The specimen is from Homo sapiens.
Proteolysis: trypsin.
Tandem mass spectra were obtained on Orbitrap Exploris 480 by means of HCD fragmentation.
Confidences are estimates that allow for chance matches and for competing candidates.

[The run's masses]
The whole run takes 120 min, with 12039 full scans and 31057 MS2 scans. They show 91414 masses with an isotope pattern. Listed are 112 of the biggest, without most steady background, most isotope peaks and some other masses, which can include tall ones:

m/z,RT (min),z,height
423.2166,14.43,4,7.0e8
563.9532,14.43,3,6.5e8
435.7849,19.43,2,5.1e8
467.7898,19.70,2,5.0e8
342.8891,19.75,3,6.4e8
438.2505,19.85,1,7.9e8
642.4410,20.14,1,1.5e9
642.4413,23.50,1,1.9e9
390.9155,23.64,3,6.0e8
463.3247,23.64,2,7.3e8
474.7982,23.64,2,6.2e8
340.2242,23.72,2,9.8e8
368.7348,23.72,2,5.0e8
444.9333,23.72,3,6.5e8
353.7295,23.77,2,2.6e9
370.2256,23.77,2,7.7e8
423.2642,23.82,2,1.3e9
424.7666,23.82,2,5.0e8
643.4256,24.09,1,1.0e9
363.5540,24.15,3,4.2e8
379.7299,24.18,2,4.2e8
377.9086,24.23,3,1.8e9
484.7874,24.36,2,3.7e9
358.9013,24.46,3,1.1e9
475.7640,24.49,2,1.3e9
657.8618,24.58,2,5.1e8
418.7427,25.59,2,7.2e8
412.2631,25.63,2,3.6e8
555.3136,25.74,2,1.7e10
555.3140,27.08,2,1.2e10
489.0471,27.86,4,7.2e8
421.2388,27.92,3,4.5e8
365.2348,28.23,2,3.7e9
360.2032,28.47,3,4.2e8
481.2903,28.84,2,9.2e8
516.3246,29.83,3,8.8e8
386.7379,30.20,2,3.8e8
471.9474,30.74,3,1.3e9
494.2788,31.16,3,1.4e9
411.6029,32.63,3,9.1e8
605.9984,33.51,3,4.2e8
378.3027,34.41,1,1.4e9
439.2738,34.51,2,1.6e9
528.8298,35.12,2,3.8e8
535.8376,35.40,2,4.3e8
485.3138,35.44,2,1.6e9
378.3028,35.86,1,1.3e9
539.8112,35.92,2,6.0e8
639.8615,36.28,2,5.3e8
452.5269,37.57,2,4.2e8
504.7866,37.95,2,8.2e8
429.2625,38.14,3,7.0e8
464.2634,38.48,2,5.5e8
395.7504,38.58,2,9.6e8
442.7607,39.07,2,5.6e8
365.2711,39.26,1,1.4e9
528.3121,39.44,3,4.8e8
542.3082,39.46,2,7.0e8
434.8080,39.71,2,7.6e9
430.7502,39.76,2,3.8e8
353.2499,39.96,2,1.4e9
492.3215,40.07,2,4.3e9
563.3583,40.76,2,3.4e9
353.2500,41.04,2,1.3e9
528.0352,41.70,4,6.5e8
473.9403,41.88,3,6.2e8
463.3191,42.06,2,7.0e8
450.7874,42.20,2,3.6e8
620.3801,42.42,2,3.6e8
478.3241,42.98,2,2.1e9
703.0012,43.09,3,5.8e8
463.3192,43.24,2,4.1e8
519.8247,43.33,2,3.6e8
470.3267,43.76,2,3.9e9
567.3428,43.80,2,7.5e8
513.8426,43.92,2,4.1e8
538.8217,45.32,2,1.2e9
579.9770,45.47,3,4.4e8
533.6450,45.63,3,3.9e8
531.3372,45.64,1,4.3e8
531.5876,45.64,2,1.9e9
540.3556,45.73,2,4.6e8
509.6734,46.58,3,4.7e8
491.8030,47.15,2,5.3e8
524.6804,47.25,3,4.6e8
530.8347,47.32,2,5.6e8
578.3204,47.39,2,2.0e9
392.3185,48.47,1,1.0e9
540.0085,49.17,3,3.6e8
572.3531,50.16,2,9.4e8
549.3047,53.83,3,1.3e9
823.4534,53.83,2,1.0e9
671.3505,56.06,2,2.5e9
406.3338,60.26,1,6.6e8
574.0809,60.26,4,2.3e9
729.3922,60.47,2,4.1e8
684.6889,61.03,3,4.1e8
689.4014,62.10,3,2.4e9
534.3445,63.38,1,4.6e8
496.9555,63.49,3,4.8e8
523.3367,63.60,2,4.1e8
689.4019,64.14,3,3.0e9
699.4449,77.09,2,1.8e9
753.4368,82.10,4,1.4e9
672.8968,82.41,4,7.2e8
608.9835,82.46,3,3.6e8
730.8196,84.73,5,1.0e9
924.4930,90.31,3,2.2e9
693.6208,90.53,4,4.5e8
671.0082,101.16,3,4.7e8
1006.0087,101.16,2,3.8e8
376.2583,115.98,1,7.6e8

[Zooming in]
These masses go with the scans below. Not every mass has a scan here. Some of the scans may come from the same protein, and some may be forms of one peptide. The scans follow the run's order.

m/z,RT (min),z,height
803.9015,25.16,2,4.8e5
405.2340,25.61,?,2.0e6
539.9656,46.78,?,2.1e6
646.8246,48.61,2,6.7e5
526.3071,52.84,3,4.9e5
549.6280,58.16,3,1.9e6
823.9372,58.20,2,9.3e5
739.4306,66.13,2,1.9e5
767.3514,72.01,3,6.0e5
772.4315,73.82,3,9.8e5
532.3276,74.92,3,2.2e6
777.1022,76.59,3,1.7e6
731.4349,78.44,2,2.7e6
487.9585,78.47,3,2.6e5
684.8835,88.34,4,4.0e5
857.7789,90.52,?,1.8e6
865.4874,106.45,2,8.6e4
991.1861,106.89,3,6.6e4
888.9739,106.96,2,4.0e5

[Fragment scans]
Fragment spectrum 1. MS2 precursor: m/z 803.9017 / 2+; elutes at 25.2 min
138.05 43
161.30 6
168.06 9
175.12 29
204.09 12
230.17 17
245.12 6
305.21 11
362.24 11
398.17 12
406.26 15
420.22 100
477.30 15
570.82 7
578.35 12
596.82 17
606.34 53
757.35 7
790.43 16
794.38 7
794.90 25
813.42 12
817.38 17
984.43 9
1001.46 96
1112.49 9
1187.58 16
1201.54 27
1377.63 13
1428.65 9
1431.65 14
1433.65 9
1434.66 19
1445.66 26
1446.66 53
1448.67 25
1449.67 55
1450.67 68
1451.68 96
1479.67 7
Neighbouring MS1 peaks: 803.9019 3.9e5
Assignment: [TMTpro]-TAEPSPGQDGTSR [0.99]
Fragment ions:
138.05 43 ?
161.30 6 ?
168.06 9 ?
175.12 29 y1
204.09 12 ?
230.17 17 ?
245.12 6 y2-NH3
305.21 11 whole tag
362.24 11 ?
398.17 12 internal PGQD
406.26 15 b1
420.22 100 y4
477.30 15 b2
570.82 7 ?
578.35 12 a3
596.82 17 ?
606.34 53 b3
757.35 7 ?
790.43 16 b5
794.38 7 ?
794.90 25 prec-H2O²⁺
813.42 12 ?
817.38 17 y8
984.43 9 y10-NH3
1001.46 96 y10
1112.49 9 y11-H2O
1187.58 16 b9
1201.54 27 y12
1377.63 13 ?
1428.65 9 ?
1431.65 14 ?
1433.65 9 ?
1434.66 19 ?
1445.66 26 ?
1446.66 53 ?
1448.67 25 ?
1449.67 55 ?
1450.67 68 ?
1451.68 96 ?
1479.67 7 ?

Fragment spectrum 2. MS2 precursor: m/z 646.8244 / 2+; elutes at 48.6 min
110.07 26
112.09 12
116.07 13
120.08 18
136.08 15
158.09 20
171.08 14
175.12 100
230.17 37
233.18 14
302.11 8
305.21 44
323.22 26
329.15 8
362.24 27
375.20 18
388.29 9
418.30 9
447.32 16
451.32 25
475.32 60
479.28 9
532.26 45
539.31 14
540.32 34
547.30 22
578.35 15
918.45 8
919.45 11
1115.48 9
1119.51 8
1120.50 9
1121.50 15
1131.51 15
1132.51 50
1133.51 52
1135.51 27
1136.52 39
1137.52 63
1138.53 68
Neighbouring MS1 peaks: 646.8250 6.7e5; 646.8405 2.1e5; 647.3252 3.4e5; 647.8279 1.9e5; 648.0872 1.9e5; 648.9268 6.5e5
Assignment: [TMTpro]-FSYSEAER [0.90]
Fragment ions:
110.07 26 ?
112.09 12 imm. R-NH3
116.07 13 ?
120.08 18 imm. F
136.08 15 imm. Y
158.09 20 y1-NH3
171.08 14 ?
175.12 100 y1
230.17 37 ?
233.18 14 ?
302.11 8 ?
305.21 44 whole tag
323.22 26 ?
329.15 8 ?
362.24 27 ?
375.20 18 y3
388.29 9 ?
418.30 9 ?
447.32 16 ?
451.32 25 ?
475.32 60 ?
479.28 9 ?
532.26 45 ?
539.31 14 b2
540.32 34 ?
547.30 22 ?
578.35 15 ?
918.45 8 b5
919.45 11 ?
1115.48 9 ?
1119.51 8 ?
1120.50 9 ?
1121.50 15 ?
1131.51 15 ?
1132.51 50 ?
1133.51 52 ?
1135.51 27 ?
1136.52 39 ?
1137.52 63 ?
1138.53 68 ?

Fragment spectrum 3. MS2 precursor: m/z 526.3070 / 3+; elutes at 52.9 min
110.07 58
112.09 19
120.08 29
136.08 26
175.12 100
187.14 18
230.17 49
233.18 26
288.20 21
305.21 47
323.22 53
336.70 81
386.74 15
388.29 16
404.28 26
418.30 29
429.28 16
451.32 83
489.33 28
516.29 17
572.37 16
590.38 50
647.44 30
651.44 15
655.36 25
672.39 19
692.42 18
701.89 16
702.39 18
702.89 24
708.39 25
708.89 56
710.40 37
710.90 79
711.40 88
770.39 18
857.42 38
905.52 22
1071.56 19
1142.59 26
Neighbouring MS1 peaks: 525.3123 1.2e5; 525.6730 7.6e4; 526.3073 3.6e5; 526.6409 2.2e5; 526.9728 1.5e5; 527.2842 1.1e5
Assignment: [TMTpro]-LATLSDQVNRR [0.99]
Fragment ions:
110.07 58 ?
112.09 19 imm. R-NH3
120.08 29 ?
136.08 26 ?
175.12 100 y1
187.14 18 ?
230.17 49 ?
233.18 26 ?
288.20 21 ?
305.21 47 whole tag
323.22 53 ?
336.70 81 y5²⁺
386.74 15 ?
388.29 16 ?
404.28 26 ?
418.30 29 b1
429.28 16 ?
451.32 83 ?
489.33 28 b2
516.29 17 ?
572.37 16 b3-H2O
590.38 50 b3
647.44 30 ?
651.44 15 ?
655.36 25 y5-NH3
672.39 19 y5
692.42 18 ?
701.89 16 ?
702.39 18 ?
702.89 24 ?
708.39 25 ?
708.89 56 ?
710.40 37 ?
710.90 79 ?
711.40 88 ?
770.39 18 y6-NH3
857.42 38 y7-NH3
905.52 22 b6
1071.56 19 y9-NH3
1142.59 26 y10-NH3

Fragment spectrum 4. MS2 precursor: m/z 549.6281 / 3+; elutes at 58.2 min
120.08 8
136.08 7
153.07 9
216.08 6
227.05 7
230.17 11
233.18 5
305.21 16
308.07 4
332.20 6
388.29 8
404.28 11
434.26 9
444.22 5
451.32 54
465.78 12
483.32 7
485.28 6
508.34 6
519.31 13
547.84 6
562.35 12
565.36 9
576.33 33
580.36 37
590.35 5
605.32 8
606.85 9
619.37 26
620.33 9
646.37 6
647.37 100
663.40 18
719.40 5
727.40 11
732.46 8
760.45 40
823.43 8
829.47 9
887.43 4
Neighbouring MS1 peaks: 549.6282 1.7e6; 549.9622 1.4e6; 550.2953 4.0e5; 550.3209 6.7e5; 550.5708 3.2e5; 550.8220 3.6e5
Assignment: [TMTpro]-VDGALC[Carbamidomethyl]M[Oxidation]EK[TMTpro] [0.99]
Fragment ions:
120.08 8 ?
136.08 7 ?
153.07 9 ?
216.08 6 ?
227.05 7 ?
230.17 11 ?
233.18 5 ?
305.21 16 whole tag
308.07 4 internal C[Carbamidomethyl]M[Oxidation]
332.20 6 ?
388.29 8 ?
404.28 11 b1
434.26 9 ?
444.22 5 y4²⁺
451.32 54 y1
465.78 12 ?
483.32 7 ?
485.28 6 ?
508.34 6 ?
519.31 13 b2
547.84 6 ?
562.35 12 y2-H2O
565.36 9 ?
576.33 33 b3
580.36 37 y2
590.35 5 ?
605.32 8 ?
606.85 9 ?
619.37 26 a4
620.33 9 ?
646.37 6 ?
647.37 100 b4
663.40 18 y3-CH4SO
719.40 5 ?
727.40 11 y3
732.46 8 a5
760.45 40 b5
823.43 8 y4-CH4SO
829.47 9 ?
887.43 4 y4

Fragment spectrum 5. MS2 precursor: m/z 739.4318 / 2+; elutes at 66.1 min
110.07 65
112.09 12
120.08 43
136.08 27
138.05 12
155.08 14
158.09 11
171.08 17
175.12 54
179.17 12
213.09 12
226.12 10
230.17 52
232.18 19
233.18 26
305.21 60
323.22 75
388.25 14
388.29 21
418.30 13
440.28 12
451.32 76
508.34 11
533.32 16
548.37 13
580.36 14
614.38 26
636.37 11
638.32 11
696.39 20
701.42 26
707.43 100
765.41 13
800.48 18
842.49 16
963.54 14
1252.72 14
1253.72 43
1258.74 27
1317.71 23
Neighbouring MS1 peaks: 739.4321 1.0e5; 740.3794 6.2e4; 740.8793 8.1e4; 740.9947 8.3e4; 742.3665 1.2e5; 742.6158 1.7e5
Assignment: [TMTpro]-M[Oxidation]ALEVYK[TMTpro] [0.98]
Fragment ions:
110.07 65 ?
112.09 12 ?
120.08 43 ?
136.08 27 imm. Y
138.05 12 ?
155.08 14 ?
158.09 11 ?
171.08 17 ?
175.12 54 ?
179.17 12 ?
213.09 12 ?
226.12 10 ?
230.17 52 ?
232.18 19 ?
233.18 26 ?
305.21 60 whole tag
323.22 75 ?
388.25 14 ?
388.29 21 ?
418.30 13 ?
440.28 12 ?
451.32 76 y1
508.34 11 ?
533.32 16 ?
548.37 13 ?
580.36 14 ?
614.38 26 y2
636.37 11 b3
638.32 11 ?
696.39 20 ?
701.42 26 b4-CH4SO
707.43 100 prec-CH4SO²⁺
765.41 13 b4
800.48 18 b5-CH4SO
842.49 16 y4
963.54 14 b6-CH4SO
1252.72 14 ?
1253.72 43 ?
1258.74 27 ?
1317.71 23 ?

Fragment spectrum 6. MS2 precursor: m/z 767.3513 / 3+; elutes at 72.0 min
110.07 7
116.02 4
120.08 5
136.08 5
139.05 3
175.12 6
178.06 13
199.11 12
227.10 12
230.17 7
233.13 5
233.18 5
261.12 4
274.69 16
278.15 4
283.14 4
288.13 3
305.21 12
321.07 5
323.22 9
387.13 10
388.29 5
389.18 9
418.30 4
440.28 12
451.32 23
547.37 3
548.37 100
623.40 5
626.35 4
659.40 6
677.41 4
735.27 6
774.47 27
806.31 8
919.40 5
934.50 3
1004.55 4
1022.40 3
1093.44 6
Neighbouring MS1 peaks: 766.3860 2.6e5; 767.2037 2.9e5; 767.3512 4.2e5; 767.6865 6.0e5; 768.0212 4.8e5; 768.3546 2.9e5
Assignment: WTPYQGC[Carbamidomethyl]EALC[Carbamidomethyl]C[Carbamidomethyl]PEPK[TMTpro] [0.99]
Fragment ions:
110.07 7 ?
116.02 4 ?
120.08 5 ?
136.08 5 imm. Y
139.05 3 ?
175.12 6 ?
178.06 13 ?
199.11 12 internal TP
227.10 12 internal PE
230.17 7 ?
233.13 5 internal PY-CO
233.18 5 ?
261.12 4 internal PY
274.69 16 y2²⁺
278.15 4 ?
283.14 4 ?
288.13 3 b2
305.21 12 whole tag
321.07 5 internal C[Carbamidomethyl]C[Carbamidomethyl]
323.22 9 ?
387.13 10 internal C[Carbamidomethyl]PE
388.29 5 ?
389.18 9 internal PYQ
418.30 4 ?
440.28 12 ?
451.32 23 y1
547.37 3 ?
548.37 100 y2
623.40 5 ?
626.35 4 ?
659.40 6 y3-H2O
677.41 4 y3
735.27 6 internal PYQGC[Carbamidomethyl]E
774.47 27 y4
806.31 8 ?
919.40 5 ?
934.50 3 y5
1004.55 4 ?
1022.40 3 b8
1093.44 6 b9

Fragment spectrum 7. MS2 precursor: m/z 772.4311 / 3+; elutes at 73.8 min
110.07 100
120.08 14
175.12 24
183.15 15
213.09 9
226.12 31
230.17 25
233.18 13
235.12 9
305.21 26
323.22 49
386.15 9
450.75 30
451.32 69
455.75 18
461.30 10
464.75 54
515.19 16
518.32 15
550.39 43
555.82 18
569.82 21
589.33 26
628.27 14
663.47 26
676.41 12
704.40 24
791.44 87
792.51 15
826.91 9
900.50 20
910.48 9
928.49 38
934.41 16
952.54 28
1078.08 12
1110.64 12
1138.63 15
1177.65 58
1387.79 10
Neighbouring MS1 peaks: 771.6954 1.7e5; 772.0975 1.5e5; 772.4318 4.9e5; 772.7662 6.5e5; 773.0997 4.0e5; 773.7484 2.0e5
Assignment: [TMTpro]-GVGWSHPLPQC[Carbamidomethyl]EIVK[TMTpro] [0.99]
Fragment ions:
110.07 100 imm. H
120.08 14 ?
175.12 24 ?
183.15 15 ?
213.09 9 ?
226.12 31 internal PQ
230.17 25 ?
233.18 13 ?
235.12 9 internal HP
305.21 26 whole tag
323.22 49 ?
386.15 9 internal PQC[Carbamidomethyl]
450.75 30 ?
451.32 69 y1
455.75 18 b6-H2O²⁺
461.30 10 b2
464.75 54 b6²⁺
515.19 16 internal PQC[Carbamidomethyl]E
518.32 15 b3
550.39 43 y2
555.82 18 ?
569.82 21 b8²⁺
589.33 26 y7²⁺
628.27 14 internal PQC[Carbamidomethyl]EI
663.47 26 y3
676.41 12 a4
704.40 24 b4
791.44 87 b5
792.51 15 y4
826.91 9 b12²⁺
900.50 20 a6
910.48 9 b6-H2O
928.49 38 b6
934.41 16 ?
952.54 28 y5
1078.08 12 ?
1110.64 12 a8
1138.63 15 b8
1177.65 58 y7
1387.79 10 y9

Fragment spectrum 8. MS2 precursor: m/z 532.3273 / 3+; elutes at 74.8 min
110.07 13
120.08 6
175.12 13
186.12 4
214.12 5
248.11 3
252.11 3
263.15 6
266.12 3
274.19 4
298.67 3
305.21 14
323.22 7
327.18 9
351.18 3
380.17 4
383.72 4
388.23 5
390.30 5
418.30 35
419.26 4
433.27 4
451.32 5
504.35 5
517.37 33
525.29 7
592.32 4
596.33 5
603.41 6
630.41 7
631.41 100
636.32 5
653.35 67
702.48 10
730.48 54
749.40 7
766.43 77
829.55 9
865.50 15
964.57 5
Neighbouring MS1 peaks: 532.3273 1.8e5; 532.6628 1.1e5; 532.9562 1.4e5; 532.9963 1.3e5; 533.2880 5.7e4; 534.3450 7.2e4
Assignment: [TMTpro]-LVNVVLGAHNVR [0.99]
Fragment ions:
110.07 13 imm. H
120.08 6 ?
175.12 13 y1
186.12 4 internal VN-CO
214.12 5 internal VN
248.11 3 ?
252.11 3 internal HN
263.15 6 y4²⁺
266.12 3 internal GAH
274.19 4 y2
298.67 3 y5²⁺
305.21 14 whole tag
323.22 7 ?
327.18 9 y6²⁺
351.18 3 internal HNV
380.17 4 internal GAHN
383.72 4 y7²⁺
388.23 5 y3
390.30 5 a1
418.30 35 b1
419.26 4 ?
433.27 4 ?
451.32 5 ?
504.35 5 ?
517.37 33 b2
525.29 7 y4
592.32 4 ?
596.33 5 y5
603.41 6 a3
630.41 7 ?
631.41 100 b3
636.32 5 y6-NH3
653.35 67 y6
702.48 10 a4
730.48 54 b4
749.40 7 y7-NH3
766.43 77 y7
829.55 9 b5
865.50 15 y8
964.57 5 y9

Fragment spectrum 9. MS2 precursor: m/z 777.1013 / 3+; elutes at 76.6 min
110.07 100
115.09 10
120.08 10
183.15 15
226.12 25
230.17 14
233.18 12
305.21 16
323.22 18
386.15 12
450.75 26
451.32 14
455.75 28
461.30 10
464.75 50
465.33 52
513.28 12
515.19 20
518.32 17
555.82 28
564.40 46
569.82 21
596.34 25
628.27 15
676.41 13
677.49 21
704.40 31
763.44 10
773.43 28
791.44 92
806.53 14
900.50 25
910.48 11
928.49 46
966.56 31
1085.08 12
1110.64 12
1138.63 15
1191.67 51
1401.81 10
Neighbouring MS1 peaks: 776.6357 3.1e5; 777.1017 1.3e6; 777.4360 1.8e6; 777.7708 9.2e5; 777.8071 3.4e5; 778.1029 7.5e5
Assignment: unknown

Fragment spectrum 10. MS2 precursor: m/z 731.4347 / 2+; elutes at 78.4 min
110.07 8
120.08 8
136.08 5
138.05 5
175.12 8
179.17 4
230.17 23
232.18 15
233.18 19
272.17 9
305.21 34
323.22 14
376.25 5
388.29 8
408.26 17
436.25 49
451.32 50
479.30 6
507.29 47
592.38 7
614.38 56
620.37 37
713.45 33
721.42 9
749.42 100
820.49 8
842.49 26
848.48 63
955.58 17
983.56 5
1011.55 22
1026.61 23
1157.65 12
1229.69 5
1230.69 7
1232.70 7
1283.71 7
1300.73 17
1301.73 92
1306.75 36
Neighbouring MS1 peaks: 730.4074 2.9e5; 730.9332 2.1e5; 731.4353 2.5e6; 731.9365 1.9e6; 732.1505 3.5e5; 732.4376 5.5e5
Against scan 5, the neutral mass is about 15.99 Da lighter. The peaks in common include scan 5's y1, y2 and y4. Moved by the same mass: that scan's b3 to 620.37, b4 to 749.42.
Assignment: [TMTpro]-MALEVYK[TMTpro] [0.99]
Fragment ions:
110.07 8 ?
120.08 8 ?
136.08 5 imm. Y
138.05 5 ?
175.12 8 ?
179.17 4 ?
230.17 23 ?
232.18 15 ?
233.18 19 ?
272.17 9 ?
305.21 34 whole tag
323.22 14 ?
376.25 5 ?
388.29 8 ?
408.26 17 a1
436.25 49 b1
451.32 50 y1
479.30 6 a2
507.29 47 b2
592.38 7 a3
614.38 56 y2
620.37 37 b3
713.45 33 y3
721.42 9 a4
749.42 100 b4
820.49 8 a5
842.49 26 y4
848.48 63 b5
955.58 17 y5
983.56 5 a6
1011.55 22 b6
1026.61 23 y6
1157.65 12 ?
1229.69 5 ?
1230.69 7 ?
1232.70 7 ?
1283.71 7 ?
1300.73 17 ?
1301.73 92 ?
1306.75 36 ?

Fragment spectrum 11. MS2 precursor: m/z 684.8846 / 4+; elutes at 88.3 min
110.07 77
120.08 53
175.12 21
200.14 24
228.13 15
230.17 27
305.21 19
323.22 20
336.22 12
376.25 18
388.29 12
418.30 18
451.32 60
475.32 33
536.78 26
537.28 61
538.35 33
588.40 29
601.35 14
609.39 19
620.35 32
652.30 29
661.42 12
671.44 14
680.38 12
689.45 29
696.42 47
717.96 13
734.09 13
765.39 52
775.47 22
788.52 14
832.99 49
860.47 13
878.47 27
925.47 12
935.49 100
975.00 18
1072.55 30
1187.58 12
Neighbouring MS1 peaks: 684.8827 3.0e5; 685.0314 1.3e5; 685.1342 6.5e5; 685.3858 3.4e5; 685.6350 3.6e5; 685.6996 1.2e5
Assignment: [TMTpro]-AVLTVVK[TMTpro]DDDHGILDQFSR [0.99]
Fragment ions:
110.07 77 imm. H
120.08 53 imm. F
175.12 21 y1
200.14 24 ?
228.13 15 ?
230.17 27 ?
305.21 19 whole tag
323.22 20 ?
336.22 12 ?
376.25 18 b1
388.29 12 ?
418.30 18 ?
451.32 60 ?
475.32 33 b2
536.78 26 y9²⁺
537.28 61 y4
538.35 33 ?
588.40 29 b3
601.35 14 b11³⁺
609.39 19 ?
620.35 32 b12³⁺
652.30 29 y5
661.42 12 ?
671.44 14 b4-H2O
680.38 12 prec-H2O⁴⁺
689.45 29 b4
696.42 47 ?
717.96 13 b8²⁺
734.09 13 b15³⁺
765.39 52 y6
775.47 22 b9²⁺
788.52 14 b5
832.99 49 b10²⁺
860.47 13 y7-H2O
878.47 27 y7
925.47 12 y13²⁺
935.49 100 y8
975.00 18 y14²⁺
1072.55 30 y9
1187.58 12 y10

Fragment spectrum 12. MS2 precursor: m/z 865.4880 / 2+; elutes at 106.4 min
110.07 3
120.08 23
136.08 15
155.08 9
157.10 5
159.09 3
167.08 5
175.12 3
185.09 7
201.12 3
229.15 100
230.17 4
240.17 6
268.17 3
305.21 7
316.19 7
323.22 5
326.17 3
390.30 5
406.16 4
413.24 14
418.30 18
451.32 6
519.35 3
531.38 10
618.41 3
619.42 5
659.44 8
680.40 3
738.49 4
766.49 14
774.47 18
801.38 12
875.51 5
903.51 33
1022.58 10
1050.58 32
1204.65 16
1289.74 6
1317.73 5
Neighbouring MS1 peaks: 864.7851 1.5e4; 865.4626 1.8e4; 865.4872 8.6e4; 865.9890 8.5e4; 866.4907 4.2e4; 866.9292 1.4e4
Assignment: [TMTpro]-LLQDEFPGIPSPL [0.99]
Fragment ions:
110.07 3 ?
120.08 23 imm. F
136.08 15 ?
155.08 9 internal PG
157.10 5 internal PS-CO
159.09 3 ?
167.08 5 internal PS-H2O
175.12 3 ?
185.09 7 internal PS
201.12 3 ?
229.15 100 y2
230.17 4 ?
240.17 6 ?
268.17 3 internal PGI
305.21 7 whole tag
316.19 7 y3
323.22 5 ?
326.17 3 ?
390.30 5 a1
406.16 4 ?
413.24 14 y4
418.30 18 b1
451.32 6 ?
519.35 3 ?
531.38 10 b2
618.41 3 ?
619.42 5 ?
659.44 8 b3
680.40 3 y7
738.49 4 ?
766.49 14 ?
774.47 18 b4
801.38 12 ?
875.51 5 a5
903.51 33 b5
1022.58 10 a6
1050.58 32 b6
1204.65 16 b8
1289.74 6 a9
1317.73 5 b9

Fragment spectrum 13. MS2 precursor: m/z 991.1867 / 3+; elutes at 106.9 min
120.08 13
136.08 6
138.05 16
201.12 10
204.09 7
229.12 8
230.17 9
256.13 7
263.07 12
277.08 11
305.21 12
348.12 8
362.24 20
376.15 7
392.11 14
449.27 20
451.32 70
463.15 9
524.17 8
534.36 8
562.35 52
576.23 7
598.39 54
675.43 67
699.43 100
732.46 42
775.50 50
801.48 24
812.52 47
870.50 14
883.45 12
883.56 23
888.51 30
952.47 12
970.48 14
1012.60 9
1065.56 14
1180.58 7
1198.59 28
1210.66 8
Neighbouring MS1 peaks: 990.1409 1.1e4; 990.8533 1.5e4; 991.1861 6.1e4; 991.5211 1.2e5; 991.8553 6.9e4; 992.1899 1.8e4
Assignment: [TMTpro]-GSLLGC[Trioxidation]SIDISSVLDM[Oxidation]EAITFK[TMTpro] [0.90]
Fragment ions:
120.08 13 imm. F
136.08 6 ?
138.05 16 ?
201.12 10 internal SL
204.09 7 ?
229.12 8 internal ID
230.17 9 ?
256.13 7 ?
263.07 12 internal DM[Oxidation]
277.08 11 internal M[Oxidation]E
305.21 12 whole tag
348.12 8 internal M[Oxidation]EA
362.24 20 b1
376.15 7 internal LDM[Oxidation]
392.11 14 internal DM[Oxidation]E
449.27 20 b2
451.32 70 y1
463.15 9 internal DM[Oxidation]EA
524.17 8 ?
534.36 8 a3
562.35 52 b3
576.23 7 ?
598.39 54 y2
675.43 67 b4
699.43 100 y3
732.46 42 b5
775.50 50 ?
801.48 24 ?
812.52 47 y4
870.50 14 ?
883.45 12 b6
883.56 23 y5
888.51 30 ?
952.47 12 b7-H2O
970.48 14 b7
1012.60 9 y6
1065.56 14 b8-H2O
1180.58 7 b9-H2O
1198.59 28 b9
1210.66 8 y8-CH4SO

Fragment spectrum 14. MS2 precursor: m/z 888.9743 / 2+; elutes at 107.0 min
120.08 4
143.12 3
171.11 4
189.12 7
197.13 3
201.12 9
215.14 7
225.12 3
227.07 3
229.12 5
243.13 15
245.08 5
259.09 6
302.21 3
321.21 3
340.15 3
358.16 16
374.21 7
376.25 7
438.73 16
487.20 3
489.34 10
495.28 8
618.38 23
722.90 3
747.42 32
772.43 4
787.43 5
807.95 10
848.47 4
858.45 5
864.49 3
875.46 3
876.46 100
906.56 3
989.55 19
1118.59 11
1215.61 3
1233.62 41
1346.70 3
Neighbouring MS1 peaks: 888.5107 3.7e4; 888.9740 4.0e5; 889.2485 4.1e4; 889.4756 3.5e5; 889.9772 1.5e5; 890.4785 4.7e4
Assignment: [TMTpro]-ALEEELEDLELGL [0.99]
Fragment ions:
120.08 4 ?
143.12 3 ?
171.11 4 y2-H2O
189.12 7 y2
197.13 3 ?
201.12 9 internal DL-CO
215.14 7 internal LE-CO
225.12 3 internal LE-H2O
227.07 3 internal ED-H2O
229.12 5 internal DL
243.13 15 internal LE
245.08 5 internal ED
259.09 6 internal EE
302.21 3 y3
321.21 3 ?
340.15 3 internal LED-H2O
358.16 16 internal LED
374.21 7 ?
376.25 7 b1
438.73 16 ?
487.20 3 internal ELED
489.34 10 b2
495.28 8 ?
618.38 23 b3
722.90 3 ?
747.42 32 b4
772.43 4 ?
787.43 5 ?
807.95 10 ?
848.47 4 a5
858.45 5 b5-H2O
864.49 3 ?
875.46 3 ?
876.46 100 b5
906.56 3 ?
989.55 19 b6
1118.59 11 b7
1215.61 3 b8-H2O
1233.62 41 b8
1346.70 3 b9

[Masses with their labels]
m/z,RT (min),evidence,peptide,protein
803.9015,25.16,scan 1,[TMTpro]-TAEPSPGQDGTSR,PALM2AKAP2
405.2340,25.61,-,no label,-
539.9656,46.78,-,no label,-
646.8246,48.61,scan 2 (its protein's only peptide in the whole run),[TMTpro]-FSYSEAER,SLC27A3 (rests on one peptide)
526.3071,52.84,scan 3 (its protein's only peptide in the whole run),[TMTpro]-LATLSDQVNRR,MYO18A (rests on one peptide)
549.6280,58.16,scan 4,[TMTpro]-VDGALC[Carbamidomethyl]M[Oxidation]EK[TMTpro],HPX
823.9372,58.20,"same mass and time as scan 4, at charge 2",[TMTpro]-VDGALC[Carbamidomethyl]M[Oxidation]EK[TMTpro],HPX
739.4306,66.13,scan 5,[TMTpro]-M[Oxidation]ALEVYK[TMTpro],C4BPA
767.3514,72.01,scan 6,WTPYQGC[Carbamidomethyl]EALC[Carbamidomethyl]C[Carbamidomethyl]PEPK[TMTpro],C4BPA
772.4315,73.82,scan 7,[TMTpro]-GVGWSHPLPQC[Carbamidomethyl]EIVK[TMTpro],C4BPA
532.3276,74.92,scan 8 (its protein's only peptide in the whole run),[TMTpro]-LVNVVLGAHNVR,PRTN3 (rests on one peptide)
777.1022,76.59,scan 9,no label,-
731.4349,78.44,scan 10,[TMTpro]-MALEVYK[TMTpro],C4BPA
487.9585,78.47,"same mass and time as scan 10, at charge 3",[TMTpro]-MALEVYK[TMTpro],C4BPA
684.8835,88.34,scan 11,[TMTpro]-AVLTVVK[TMTpro]DDDHGILDQFSR,PALM2AKAP2
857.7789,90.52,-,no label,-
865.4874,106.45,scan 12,[TMTpro]-LLQDEFPGIPSPL,HPX
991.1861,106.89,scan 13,[TMTpro]-GSLLGC[Trioxidation]SIDISSVLDM[Oxidation]EAITFK[TMTpro],CAPN1
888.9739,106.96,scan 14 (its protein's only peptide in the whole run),[TMTpro]-ALEEELEDLELGL,PYM1 (rests on one peptide)

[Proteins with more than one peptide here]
- Scans 1 and 11: 2 peptides of PALM2-AKAP2 fusion protein (PALM2AKAP2, Q9Y2D5). These scans cover residues 151-163 and 673-691 of its 1103 residues.
- Scans 4 and 12: 2 peptides of Hemopexin (HPX, P02790). These scans cover residues 131-143 and 403-411 of its 462 residues.
- Scans 5, 6, 7 and 10: 3 peptides of C4b-binding protein alpha chain (C4BPA, P04003). These scans cover residues 160-174, 354-369 and 567-573 of its 597 residues.